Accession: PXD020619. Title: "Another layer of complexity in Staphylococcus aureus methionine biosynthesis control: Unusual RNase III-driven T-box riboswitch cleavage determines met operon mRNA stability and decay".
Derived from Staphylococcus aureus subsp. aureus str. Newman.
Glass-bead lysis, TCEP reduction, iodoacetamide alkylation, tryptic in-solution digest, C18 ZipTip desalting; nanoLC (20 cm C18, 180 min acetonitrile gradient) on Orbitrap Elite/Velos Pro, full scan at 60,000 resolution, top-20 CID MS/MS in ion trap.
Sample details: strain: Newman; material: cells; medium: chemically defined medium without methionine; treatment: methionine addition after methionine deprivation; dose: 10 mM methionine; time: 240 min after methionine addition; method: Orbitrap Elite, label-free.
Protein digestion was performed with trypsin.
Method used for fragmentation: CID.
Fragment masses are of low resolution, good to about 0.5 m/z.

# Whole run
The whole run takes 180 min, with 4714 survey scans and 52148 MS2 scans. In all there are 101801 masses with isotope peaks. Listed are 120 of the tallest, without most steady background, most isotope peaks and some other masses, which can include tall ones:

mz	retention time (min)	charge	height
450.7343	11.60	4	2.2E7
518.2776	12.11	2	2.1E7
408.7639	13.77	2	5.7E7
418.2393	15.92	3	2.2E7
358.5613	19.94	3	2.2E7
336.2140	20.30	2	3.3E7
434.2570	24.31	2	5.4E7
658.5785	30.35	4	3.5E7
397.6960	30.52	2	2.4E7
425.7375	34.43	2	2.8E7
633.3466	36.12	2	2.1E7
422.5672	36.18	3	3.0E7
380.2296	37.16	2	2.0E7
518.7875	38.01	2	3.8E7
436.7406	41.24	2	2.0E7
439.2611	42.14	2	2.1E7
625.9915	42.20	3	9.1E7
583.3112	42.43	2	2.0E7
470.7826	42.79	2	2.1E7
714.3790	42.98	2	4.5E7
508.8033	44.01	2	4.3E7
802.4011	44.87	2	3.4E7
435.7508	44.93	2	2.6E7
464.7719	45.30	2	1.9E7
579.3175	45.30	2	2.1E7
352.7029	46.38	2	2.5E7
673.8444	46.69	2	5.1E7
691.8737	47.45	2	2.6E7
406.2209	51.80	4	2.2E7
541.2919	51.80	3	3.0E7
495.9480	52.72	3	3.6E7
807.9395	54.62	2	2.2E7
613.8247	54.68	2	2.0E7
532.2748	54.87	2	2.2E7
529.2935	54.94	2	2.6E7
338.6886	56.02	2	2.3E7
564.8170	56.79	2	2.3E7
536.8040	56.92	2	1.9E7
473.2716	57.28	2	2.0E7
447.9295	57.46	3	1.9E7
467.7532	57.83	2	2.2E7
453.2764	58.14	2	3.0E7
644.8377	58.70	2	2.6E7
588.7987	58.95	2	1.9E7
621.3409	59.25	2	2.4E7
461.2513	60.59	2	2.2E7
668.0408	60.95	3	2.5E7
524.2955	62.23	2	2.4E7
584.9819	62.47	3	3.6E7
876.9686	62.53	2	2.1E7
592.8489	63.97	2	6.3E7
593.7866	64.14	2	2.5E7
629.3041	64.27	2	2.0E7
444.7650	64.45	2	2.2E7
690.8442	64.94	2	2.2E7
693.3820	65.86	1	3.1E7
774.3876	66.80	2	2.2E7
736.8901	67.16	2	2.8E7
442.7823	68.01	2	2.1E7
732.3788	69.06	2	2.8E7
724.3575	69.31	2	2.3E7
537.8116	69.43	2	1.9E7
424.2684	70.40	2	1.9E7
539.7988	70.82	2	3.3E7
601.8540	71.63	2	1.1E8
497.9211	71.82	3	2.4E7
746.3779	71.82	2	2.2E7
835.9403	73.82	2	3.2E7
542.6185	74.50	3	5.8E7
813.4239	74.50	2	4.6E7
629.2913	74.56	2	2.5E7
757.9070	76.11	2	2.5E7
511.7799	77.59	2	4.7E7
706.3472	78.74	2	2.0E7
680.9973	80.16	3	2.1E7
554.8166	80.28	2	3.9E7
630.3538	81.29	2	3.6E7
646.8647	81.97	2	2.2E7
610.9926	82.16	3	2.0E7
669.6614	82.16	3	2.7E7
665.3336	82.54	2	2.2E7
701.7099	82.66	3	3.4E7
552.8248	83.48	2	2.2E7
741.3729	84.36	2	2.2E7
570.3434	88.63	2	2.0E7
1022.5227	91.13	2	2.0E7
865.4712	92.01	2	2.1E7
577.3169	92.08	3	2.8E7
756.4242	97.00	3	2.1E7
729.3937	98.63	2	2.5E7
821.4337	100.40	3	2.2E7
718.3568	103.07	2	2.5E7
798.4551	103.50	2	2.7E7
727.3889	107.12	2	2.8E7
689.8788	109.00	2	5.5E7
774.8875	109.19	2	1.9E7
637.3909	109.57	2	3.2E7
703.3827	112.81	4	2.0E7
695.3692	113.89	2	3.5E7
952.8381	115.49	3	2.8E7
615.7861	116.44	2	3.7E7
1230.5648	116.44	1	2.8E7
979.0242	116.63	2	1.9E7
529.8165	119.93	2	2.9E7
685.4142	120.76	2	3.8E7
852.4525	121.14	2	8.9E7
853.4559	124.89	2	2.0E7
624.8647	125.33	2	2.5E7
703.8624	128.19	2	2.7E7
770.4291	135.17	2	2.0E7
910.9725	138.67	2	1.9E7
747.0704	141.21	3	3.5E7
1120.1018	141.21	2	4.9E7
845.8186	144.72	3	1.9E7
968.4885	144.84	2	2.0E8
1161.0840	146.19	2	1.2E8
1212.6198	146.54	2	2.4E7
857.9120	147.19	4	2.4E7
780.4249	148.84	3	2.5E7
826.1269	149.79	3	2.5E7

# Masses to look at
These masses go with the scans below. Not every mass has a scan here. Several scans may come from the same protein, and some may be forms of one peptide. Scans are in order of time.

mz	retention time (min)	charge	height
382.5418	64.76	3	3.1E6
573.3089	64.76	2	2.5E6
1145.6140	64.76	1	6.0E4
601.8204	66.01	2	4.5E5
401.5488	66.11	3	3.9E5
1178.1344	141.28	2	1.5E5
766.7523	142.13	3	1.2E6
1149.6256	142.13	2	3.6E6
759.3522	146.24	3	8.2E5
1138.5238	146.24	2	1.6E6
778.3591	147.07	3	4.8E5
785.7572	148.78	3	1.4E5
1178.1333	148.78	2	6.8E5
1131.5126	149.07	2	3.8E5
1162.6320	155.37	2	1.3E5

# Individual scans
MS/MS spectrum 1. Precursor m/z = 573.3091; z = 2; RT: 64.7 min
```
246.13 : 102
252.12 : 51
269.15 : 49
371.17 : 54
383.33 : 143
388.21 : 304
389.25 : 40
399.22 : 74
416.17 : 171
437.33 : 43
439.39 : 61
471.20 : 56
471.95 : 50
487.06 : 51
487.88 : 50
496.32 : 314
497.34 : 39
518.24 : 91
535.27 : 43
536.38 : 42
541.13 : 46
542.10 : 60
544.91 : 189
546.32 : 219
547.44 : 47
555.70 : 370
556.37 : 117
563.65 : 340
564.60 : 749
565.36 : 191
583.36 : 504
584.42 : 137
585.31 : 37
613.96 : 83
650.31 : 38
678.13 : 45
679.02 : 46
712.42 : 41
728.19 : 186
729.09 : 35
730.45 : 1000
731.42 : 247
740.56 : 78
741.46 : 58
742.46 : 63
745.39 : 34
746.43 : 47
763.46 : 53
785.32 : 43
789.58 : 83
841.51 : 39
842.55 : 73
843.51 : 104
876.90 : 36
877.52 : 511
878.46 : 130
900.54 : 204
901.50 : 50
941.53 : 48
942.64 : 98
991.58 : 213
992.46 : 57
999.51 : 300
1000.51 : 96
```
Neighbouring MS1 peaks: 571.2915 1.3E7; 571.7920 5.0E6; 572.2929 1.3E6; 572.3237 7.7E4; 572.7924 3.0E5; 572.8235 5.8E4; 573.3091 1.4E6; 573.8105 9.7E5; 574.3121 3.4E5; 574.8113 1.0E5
Candidate: GPNFFSLHVK [99%]
Protein: Ferritin/DPS domain-containing protein (NWMN_2043, A0A0H3KI14)
Peak assignments: 246.13 is y2, 252.12 is b3-17, 269.15 is b3, 383.33 is y3, 388.21 is a4, 399.22 is b4-17, 416.17 is b4, 439.39 is y7^2, 496.32 is y4, 497.34 is y4+i, 535.27 is a5, 544.91 is y9^2, 546.32 is b5-17, 547.44 is b5-17+i, 564.60 is precursor-18^2, 583.36 is y5, 584.42 is y5+i, 650.31 is b6, 712.42 is y6-18, 730.45 is y6, 731.42 is y6+i, 745.39 is b7-18, 746.43 is b7-17, 763.46 is b7, 877.52 is y7, 878.46 is y7+i, 900.54 is b8, 901.50 is b8+i, 991.58 is y8, 992.46 is y8+i, 999.51 is b9, 1000.51 is b9+i

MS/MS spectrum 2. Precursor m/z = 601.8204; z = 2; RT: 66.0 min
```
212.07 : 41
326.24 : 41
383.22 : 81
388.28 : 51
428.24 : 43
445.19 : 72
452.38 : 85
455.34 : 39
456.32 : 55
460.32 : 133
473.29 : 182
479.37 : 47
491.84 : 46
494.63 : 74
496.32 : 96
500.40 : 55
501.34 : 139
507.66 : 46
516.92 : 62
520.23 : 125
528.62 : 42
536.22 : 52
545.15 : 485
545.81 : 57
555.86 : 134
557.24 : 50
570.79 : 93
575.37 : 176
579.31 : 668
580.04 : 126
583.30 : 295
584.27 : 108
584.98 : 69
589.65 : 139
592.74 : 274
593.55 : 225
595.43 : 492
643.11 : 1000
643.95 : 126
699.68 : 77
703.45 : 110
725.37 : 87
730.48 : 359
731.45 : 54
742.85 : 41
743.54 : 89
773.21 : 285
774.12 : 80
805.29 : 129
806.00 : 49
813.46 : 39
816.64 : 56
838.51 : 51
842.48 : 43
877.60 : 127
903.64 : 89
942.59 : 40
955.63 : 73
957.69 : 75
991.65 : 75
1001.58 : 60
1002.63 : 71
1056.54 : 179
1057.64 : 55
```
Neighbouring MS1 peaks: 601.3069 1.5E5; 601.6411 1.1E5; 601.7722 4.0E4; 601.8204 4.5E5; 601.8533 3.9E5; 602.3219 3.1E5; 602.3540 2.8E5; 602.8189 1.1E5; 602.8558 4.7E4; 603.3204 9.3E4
Compared with scan 1, the neutral mass is about 57.02 Da heavier. Shared peaks include that scan's y3, y4, y5, y6, y7, y8 and y9^2. Shifted by that mass: that scan's b3 to 326.24, b4 to 473.29, b9 to 1056.54.
Candidate: [Carbamidomethyl]-GPNFFSLHVK [70%]
Protein: Ferritin/DPS domain-containing protein (NWMN_2043, A0A0H3KI14), if the peptide is right
Peak assignments: 212.07 is b2, 326.24 is b3, 383.22 is y3, 445.19 is a4, 455.34 is b4-18, 456.32 is b4-17, 473.29 is b4, 496.32 is y4, 545.15 is y9^2, 583.30 is y5, 584.27 is y5+i, 592.74 is precursor-18^2, 730.48 is y6, 731.45 is y6+i, 877.60 is y7, 991.65 is y8, 1056.54 is b9, 1057.64 is b9+i

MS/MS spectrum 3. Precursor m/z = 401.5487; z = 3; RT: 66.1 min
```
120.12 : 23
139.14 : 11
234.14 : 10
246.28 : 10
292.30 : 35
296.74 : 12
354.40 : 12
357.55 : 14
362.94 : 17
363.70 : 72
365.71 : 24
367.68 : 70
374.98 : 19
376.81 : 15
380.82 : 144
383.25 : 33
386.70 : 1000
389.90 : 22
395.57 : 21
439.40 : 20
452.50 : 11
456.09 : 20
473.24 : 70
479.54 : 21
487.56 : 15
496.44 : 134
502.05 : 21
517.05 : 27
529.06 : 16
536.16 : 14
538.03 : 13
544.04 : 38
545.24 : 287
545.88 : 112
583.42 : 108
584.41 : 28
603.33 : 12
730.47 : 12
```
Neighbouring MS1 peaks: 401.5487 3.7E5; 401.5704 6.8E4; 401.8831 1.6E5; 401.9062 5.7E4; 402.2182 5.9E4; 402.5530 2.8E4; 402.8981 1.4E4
Against scan 1, this peptide measures about 57.02 Da heavier. The peaks in common include scan 1's y3, y5, y7^2 and y9^2. Shifted by that mass: scan 1's b4 to 473.24.
Candidate: [Carbamidomethyl]-GPNFFSLHVK [85%]
Protein: Ferritin/DPS domain-containing protein (NWMN_2043, A0A0H3KI14)
Peak assignments: 120.12 is F immonium, 292.30 is y5^2, 363.70 is y9^3, 365.71 is y6^2, 383.25 is y3, 439.40 is y7^2, 473.24 is b4, 496.44 is y4 or y8^2, 545.24 is y9^2, 583.42 is y5, 584.41 is y5+i

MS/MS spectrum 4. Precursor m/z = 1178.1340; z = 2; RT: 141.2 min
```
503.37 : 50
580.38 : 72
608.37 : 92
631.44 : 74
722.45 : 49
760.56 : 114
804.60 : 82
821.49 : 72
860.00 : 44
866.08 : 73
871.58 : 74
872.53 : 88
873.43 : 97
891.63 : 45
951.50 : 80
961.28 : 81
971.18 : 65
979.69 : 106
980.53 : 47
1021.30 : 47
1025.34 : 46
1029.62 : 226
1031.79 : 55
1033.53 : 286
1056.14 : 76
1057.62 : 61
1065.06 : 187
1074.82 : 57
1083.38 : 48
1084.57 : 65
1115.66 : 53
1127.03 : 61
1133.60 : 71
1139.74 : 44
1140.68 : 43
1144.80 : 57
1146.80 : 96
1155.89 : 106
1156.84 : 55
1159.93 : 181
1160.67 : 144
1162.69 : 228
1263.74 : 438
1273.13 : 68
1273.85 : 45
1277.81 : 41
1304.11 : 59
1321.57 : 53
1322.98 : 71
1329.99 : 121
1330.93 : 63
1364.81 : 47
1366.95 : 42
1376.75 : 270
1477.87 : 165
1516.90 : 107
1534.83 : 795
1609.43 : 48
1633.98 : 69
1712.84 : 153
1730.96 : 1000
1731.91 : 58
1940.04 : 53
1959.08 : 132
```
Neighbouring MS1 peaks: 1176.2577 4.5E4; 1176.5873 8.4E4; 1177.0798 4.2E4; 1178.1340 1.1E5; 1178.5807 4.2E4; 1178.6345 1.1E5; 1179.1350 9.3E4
Candidate: not identified

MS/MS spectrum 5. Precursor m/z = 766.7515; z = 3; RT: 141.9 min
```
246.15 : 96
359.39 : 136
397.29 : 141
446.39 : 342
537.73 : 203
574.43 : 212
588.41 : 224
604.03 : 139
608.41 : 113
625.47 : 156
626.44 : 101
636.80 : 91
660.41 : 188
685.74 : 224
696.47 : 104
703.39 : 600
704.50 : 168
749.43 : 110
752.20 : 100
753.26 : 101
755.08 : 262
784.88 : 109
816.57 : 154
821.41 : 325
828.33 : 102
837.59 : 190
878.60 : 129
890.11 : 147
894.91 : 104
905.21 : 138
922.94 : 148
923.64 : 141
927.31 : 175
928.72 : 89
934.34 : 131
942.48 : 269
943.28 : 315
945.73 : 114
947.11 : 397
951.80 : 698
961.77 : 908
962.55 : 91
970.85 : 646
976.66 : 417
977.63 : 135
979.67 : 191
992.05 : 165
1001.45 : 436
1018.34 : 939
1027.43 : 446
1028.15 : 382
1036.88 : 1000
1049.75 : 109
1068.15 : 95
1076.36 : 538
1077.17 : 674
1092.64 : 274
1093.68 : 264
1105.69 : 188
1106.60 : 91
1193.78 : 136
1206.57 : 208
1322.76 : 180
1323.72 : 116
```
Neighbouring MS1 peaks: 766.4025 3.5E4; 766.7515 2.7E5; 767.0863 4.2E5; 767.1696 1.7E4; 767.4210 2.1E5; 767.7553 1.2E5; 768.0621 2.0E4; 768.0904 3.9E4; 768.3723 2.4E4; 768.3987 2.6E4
Candidate: ILAVGGNPVGTLTEC[Carbamidomethyl]LEQSIVK [99%]
Protein: Ferritin/DPS domain-containing protein (NWMN_2043, A0A0H3KI14)
Peak assignments: 246.15 is y2, 359.39 is y3, 397.29 is b4, 446.39 is y4, 574.43 is y5, 588.41 is b13-18^2, 604.03 is y10^2, 608.41 is b7-17, 625.47 is b7, 660.41 is y11^2, 703.39 is y6, 704.50 is y6+i, 816.57 is y7, 821.41 is b9, 837.59 is y15^2, 878.60 is b10, 894.91 is y16^2, 922.94 is y17^2, 927.31 is b18^2, 951.80 is y18^2, 961.77 is b19-18^2, 970.85 is b19^2, 976.66 is y8, 977.63 is y8+i, 979.67 is b11, 1001.45 is y19^2, 1018.34 is b20-18^2, 1027.43 is b20^2, 1036.88 is y20^2, 1076.36 is b21^2, 1092.64 is b12, 1105.69 is y9, 1106.60 is y9+i, 1193.78 is b13, 1206.57 is y10, 1322.76 is b14, 1323.72 is b14+i

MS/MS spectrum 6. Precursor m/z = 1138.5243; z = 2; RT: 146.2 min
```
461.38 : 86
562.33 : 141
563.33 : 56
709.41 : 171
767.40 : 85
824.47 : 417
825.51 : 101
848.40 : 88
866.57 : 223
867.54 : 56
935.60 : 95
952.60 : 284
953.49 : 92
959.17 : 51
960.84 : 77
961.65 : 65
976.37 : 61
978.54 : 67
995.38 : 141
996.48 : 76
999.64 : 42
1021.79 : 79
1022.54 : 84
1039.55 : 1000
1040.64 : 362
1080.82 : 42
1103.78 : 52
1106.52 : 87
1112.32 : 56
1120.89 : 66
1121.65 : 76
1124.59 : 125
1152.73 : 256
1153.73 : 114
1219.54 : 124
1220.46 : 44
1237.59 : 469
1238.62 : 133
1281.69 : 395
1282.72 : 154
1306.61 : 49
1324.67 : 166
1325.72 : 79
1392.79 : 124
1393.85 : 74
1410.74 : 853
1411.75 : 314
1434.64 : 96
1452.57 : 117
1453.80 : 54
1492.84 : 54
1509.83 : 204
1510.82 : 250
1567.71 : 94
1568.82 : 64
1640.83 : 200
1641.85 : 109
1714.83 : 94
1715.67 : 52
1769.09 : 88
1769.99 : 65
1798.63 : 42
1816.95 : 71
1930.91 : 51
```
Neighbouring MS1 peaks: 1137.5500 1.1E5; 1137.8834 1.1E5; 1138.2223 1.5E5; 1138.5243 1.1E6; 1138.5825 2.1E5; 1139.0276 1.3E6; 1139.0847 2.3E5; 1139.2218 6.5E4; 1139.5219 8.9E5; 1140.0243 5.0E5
Candidate: GYSAEQMVEELSQDFTNISK [99%]
Protein: Ferritin/DPS domain-containing protein (NWMN_2043, A0A0H3KI14)
Peak assignments: 461.38 is y4, 562.33 is y5, 563.33 is y5+i, 709.41 is y6, 767.40 is b7, 824.47 is y7, 825.51 is y7+i, 848.40 is b8-18, 866.57 is b8, 867.54 is b8+i, 935.60 is y8-17, 952.60 is y8, 953.49 is y8+i, 978.54 is b9-17, 995.38 is b9, 996.48 is b9+i, 1022.54 is y9-17, 1039.55 is y9, 1040.64 is y9+i, 1106.52 is b10-18, 1124.59 is b10, 1152.73 is y10, 1153.73 is y10+i, 1219.54 is b11-18, 1220.46 is b11-18+i, 1237.59 is b11, 1238.62 is b11+i, 1281.69 is y11, 1282.72 is y11+i, 1306.61 is b12-18, 1324.67 is b12, 1325.72 is b12+i, 1392.79 is y12-18, 1393.85 is y12-18+i, 1410.74 is y12, 1411.75 is y12+i, 1434.64 is b13-18, 1452.57 is b13, 1492.84 is y13-17, 1509.83 is y13, 1567.71 is b14, 1568.82 is b14+i, 1640.83 is y14, 1641.85 is y14+i, 1714.83 is b15, 1715.67 is b15+i, 1769.09 is y15, 1769.99 is y15+i

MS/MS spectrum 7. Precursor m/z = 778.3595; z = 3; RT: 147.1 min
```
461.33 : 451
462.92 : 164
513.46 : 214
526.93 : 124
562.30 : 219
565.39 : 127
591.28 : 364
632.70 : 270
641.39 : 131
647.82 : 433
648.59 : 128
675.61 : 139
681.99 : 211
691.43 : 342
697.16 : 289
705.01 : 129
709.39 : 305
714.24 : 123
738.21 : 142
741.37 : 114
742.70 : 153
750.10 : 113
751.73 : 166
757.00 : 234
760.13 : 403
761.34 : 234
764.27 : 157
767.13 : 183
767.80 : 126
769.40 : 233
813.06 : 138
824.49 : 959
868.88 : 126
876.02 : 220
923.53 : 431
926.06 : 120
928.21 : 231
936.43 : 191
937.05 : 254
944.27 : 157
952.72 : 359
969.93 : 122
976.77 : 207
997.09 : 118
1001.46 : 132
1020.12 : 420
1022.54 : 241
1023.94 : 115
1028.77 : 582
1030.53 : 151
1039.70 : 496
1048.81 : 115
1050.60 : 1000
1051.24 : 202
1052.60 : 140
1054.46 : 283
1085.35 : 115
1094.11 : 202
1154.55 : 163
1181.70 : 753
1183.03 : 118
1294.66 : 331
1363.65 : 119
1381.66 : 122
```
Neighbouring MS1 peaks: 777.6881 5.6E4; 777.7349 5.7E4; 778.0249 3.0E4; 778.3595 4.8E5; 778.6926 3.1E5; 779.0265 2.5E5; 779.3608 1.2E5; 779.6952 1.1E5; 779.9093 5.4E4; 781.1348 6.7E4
Candidate: [Carbamidomethyl]-GYSAEQMVEELSQDFTNISK [45%] or GYSAE[Carbamidomethyl]QMVEELSQDFTNISK [5%] or GYSAEQM[Carbamidomethyl]VEELSQDFTNISK [5%]
Protein: Ferritin/DPS domain-containing protein (NWMN_2043, A0A0H3KI14), if the peptide is right
Peak assignments for the leading candidate: 461.33 is y4, 562.30 is y5, 565.39 is b5, 591.28 is b10^2, 641.39 is y11^2, 647.82 is b11^2, 691.43 is b12^2, 709.39 is y6, 813.06 is b14^2, 824.49 is y7 or b7, 923.53 is b8, 928.21 is b16-18^2, 937.05 is b16^2, 952.72 is y8, 1022.54 is y9-17, 1028.77 is y18^2, 1039.70 is y9, 1050.60 is b18^2, 1052.60 is b9, 1094.11 is b19^2, 1181.70 is b10, 1294.66 is b11, 1381.66 is b12

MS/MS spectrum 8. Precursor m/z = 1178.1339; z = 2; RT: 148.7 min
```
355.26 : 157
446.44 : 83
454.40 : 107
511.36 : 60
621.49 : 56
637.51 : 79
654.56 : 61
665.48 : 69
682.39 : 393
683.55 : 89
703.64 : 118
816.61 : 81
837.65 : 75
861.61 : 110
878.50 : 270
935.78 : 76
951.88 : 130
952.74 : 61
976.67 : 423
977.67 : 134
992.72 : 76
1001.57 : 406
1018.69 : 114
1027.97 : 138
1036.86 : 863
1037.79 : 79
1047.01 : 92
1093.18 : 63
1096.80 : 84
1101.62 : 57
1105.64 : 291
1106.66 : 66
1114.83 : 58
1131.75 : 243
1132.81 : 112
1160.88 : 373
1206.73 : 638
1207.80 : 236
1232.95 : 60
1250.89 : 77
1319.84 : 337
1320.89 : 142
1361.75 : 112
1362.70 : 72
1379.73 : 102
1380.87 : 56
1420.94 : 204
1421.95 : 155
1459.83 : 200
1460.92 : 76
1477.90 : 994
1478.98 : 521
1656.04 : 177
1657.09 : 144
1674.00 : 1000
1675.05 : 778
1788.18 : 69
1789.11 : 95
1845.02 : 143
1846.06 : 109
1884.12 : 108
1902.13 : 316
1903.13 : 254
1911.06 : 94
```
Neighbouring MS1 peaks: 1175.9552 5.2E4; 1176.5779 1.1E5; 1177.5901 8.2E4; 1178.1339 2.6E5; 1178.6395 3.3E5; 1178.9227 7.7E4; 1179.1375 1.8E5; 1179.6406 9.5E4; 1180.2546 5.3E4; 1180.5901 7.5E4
Against scan 5, this peptide measures about 57.02 Da heavier. Shared peaks include that scan's y6, y7, y8, y9, y10, y15^2, y18^2 and y20^2. Moved by the same mass: that scan's b4 to 454.40, b7 to 682.39, b9 to 878.50, b10 to 935.78, b13 to 1250.89.
Candidate: [Carbamidomethyl]-ILAVGGNPVGTLTEC[Carbamidomethyl]LEQSIVK [85%]
Protein: Ferritin/DPS domain-containing protein (NWMN_2043, A0A0H3KI14)
Peak assignments: 355.26 is b3, 446.44 is y4, 454.40 is b4, 511.36 is b5, 654.56 is a7, 665.48 is b7-17, 682.39 is b7, 683.55 is b7+i, 703.64 is y6, 816.61 is y7, 837.65 is y15^2, 861.61 is b9-17, 878.50 is b9, 935.78 is b10, 951.88 is y18^2, 976.67 is y8, 977.67 is y8+i, 1018.69 is b11-18, 1036.86 is y20^2, 1093.18 is y21^2, 1105.64 is y9, 1106.66 is y9+i, 1131.75 is b12-18, 1132.81 is b12-18+i, 1206.73 is y10, 1207.80 is y10+i, 1232.95 is b13-18, 1250.89 is b13, 1319.84 is y11, 1320.89 is y11+i, 1379.73 is b14, 1380.87 is b14+i, 1420.94 is y12, 1421.95 is y12+i, 1459.83 is y13-18, 1477.90 is y13, 1478.98 is y13+i, 1656.04 is y15-18, 1657.09 is y15-18+i, 1674.00 is y15, 1675.05 is y15+i, 1788.18 is y16, 1789.11 is y16+i, 1845.02 is y17, 1846.06 is y17+i, 1884.12 is y18-18, 1902.13 is y18, 1903.13 is y18+i

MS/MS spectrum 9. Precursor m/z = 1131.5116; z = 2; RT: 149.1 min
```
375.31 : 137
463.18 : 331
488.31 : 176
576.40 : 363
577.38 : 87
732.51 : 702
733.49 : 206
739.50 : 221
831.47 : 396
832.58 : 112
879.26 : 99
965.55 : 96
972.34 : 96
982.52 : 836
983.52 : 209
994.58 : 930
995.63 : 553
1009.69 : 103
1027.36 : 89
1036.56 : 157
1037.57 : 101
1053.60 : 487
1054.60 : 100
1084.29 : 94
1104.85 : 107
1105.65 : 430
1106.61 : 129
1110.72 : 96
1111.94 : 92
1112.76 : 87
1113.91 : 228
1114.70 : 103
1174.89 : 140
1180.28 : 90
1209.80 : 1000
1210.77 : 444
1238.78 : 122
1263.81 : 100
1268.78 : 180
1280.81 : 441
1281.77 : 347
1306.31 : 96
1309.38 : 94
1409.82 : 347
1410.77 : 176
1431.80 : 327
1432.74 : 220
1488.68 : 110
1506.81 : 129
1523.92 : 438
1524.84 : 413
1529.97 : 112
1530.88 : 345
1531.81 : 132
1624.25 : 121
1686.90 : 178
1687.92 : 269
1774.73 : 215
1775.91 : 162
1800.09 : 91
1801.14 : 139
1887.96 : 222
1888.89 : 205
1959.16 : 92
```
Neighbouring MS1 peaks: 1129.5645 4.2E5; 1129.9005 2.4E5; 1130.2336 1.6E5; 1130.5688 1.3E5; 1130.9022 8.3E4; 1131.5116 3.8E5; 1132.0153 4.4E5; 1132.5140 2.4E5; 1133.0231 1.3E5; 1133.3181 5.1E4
Candidate: [Carbamidomethyl]-FEELYNEASQYVDELAER [70%]
Protein: Ferritin/DPS domain-containing protein (NWMN_2043, A0A0H3KI14), if the peptide is right
Peak assignments: 375.31 is y3, 463.18 is b3, 488.31 is y4, 576.40 is b4, 577.38 is b4+i, 732.51 is y6, 733.49 is y6+i, 739.50 is b5, 831.47 is y7, 832.58 is y7+i, 965.55 is b7-17, 982.52 is b7, 983.52 is b7+i, 994.58 is y8, 995.63 is y8+i, 1036.56 is b8-17, 1037.57 is b8-17+i, 1053.60 is b8, 1054.60 is b8+i, 1209.80 is y10, 1210.77 is y10+i, 1263.81 is y11-17, 1268.78 is b10, 1280.81 is y11, 1281.77 is y11+i, 1409.82 is y12, 1410.77 is y12+i, 1431.80 is b11, 1432.74 is b11+i, 1506.81 is y13-17, 1523.92 is y13, 1524.84 is y13+i, 1530.88 is b12, 1531.81 is b12+i, 1686.90 is y14, 1774.73 is b14, 1775.91 is b14+i, 1800.09 is y15, 1887.96 is b15, 1888.89 is b15+i, 1959.16 is b16

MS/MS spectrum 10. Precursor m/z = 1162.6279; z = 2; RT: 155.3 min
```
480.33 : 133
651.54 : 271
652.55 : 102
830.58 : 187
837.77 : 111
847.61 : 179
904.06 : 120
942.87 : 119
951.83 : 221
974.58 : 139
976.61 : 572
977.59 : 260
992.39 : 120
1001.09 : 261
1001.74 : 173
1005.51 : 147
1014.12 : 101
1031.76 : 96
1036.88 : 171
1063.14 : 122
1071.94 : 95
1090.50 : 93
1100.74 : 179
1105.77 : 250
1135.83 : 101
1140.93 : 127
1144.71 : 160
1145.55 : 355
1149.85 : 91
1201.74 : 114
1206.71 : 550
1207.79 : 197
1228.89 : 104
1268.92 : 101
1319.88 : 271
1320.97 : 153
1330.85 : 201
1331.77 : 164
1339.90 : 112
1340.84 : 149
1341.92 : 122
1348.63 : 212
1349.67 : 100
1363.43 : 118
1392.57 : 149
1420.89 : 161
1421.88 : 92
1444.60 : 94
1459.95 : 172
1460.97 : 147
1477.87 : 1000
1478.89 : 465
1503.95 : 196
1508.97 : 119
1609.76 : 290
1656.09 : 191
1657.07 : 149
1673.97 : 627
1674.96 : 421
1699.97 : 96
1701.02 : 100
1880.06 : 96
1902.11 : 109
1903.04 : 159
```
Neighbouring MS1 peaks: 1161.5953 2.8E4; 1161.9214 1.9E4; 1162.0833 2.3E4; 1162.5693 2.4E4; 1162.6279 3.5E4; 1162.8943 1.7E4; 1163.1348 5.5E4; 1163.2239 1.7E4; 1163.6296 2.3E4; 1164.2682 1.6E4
Compared with scan 5, the neutral mass is about 26.01 Da heavier. Recurring here: scan 5's y8, y9, y10, y15^2, y18^2, y19^2 and y20^2. Moved by the same mass: that scan's b7 to 651.54, b9 to 847.61.
Candidate: [Delta:H(2)C(2)]-ILAVGGNPVGTLTEC[Carbamidomethyl]LEQSIVK [80%]
Protein: Ferritin/DPS domain-containing protein (NWMN_2043, A0A0H3KI14), if the peptide is right
Peak assignments: 480.33 is b5, 651.54 is b7, 652.55 is b7+i, 830.58 is b9-17, 837.77 is y15^2, 847.61 is b9, 951.83 is y18^2, 976.61 is y8, 977.59 is y8+i, 1001.09 is y19^2, 1036.88 is y20^2, 1100.74 is b12-18, 1105.77 is y9, 1201.74 is b13-18, 1206.71 is y10, 1207.79 is y10+i, 1319.88 is y11, 1320.97 is y11+i, 1330.85 is b14-18, 1420.89 is y12, 1421.88 is y12+i, 1477.87 is y13, 1478.89 is y13+i, 1508.97 is b15, 1673.97 is y15, 1674.96 is y15+i, 1902.11 is y18

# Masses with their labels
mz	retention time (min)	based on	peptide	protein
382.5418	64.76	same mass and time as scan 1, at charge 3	GPNFFSLHVK	Ferritin/DPS domain-containing protein (A0A0H3KI14)
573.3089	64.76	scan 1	GPNFFSLHVK	Ferritin/DPS domain-containing protein (A0A0H3KI14)
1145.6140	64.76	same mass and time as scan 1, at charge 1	GPNFFSLHVK	Ferritin/DPS domain-containing protein (A0A0H3KI14)
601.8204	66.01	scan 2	[Carbamidomethyl]-GPNFFSLHVK (uncertain)	Ferritin/DPS domain-containing protein (A0A0H3KI14), if the peptide is right
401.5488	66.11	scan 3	[Carbamidomethyl]-GPNFFSLHVK	Ferritin/DPS domain-containing protein (A0A0H3KI14)
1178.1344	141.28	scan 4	unassigned	-
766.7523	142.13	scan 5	ILAVGGNPVGTLTEC[Carbamidomethyl]LEQSIVK	Ferritin/DPS domain-containing protein (A0A0H3KI14)
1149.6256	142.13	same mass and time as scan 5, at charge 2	ILAVGGNPVGTLTEC[Carbamidomethyl]LEQSIVK	Ferritin/DPS domain-containing protein (A0A0H3KI14)
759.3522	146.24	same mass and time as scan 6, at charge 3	GYSAEQMVEELSQDFTNISK	Ferritin/DPS domain-containing protein (A0A0H3KI14)
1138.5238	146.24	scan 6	GYSAEQMVEELSQDFTNISK	Ferritin/DPS domain-containing protein (A0A0H3KI14)
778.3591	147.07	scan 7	[Carbamidomethyl]-GYSAEQMVEELSQDFTNISK (only a guess)	Ferritin/DPS domain-containing protein (A0A0H3KI14), if the peptide is right
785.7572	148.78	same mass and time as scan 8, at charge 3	[Carbamidomethyl]-ILAVGGNPVGTLTEC[Carbamidomethyl]LEQSIVK	Ferritin/DPS domain-containing protein (A0A0H3KI14)
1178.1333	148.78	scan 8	[Carbamidomethyl]-ILAVGGNPVGTLTEC[Carbamidomethyl]LEQSIVK	Ferritin/DPS domain-containing protein (A0A0H3KI14)
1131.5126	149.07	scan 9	[Carbamidomethyl]-FEELYNEASQYVDELAER (uncertain)	Ferritin/DPS domain-containing protein (A0A0H3KI14), if the peptide is right
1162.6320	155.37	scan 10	[Delta:H(2)C(2)]-ILAVGGNPVGTLTEC[Carbamidomethyl]LEQSIVK (uncertain)	Ferritin/DPS domain-containing protein (A0A0H3KI14), if the peptide is right

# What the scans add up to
- Scans 1, 3, 5, 6 and 8: 3 peptides of Ferritin/DPS domain-containing protein (NWMN_2043, A0A0H3KI14). These scans cover residues 34-43, 62-83 and 88-107 of its 147 residues. Scans 2, 7, 9 and 10 may belong here too.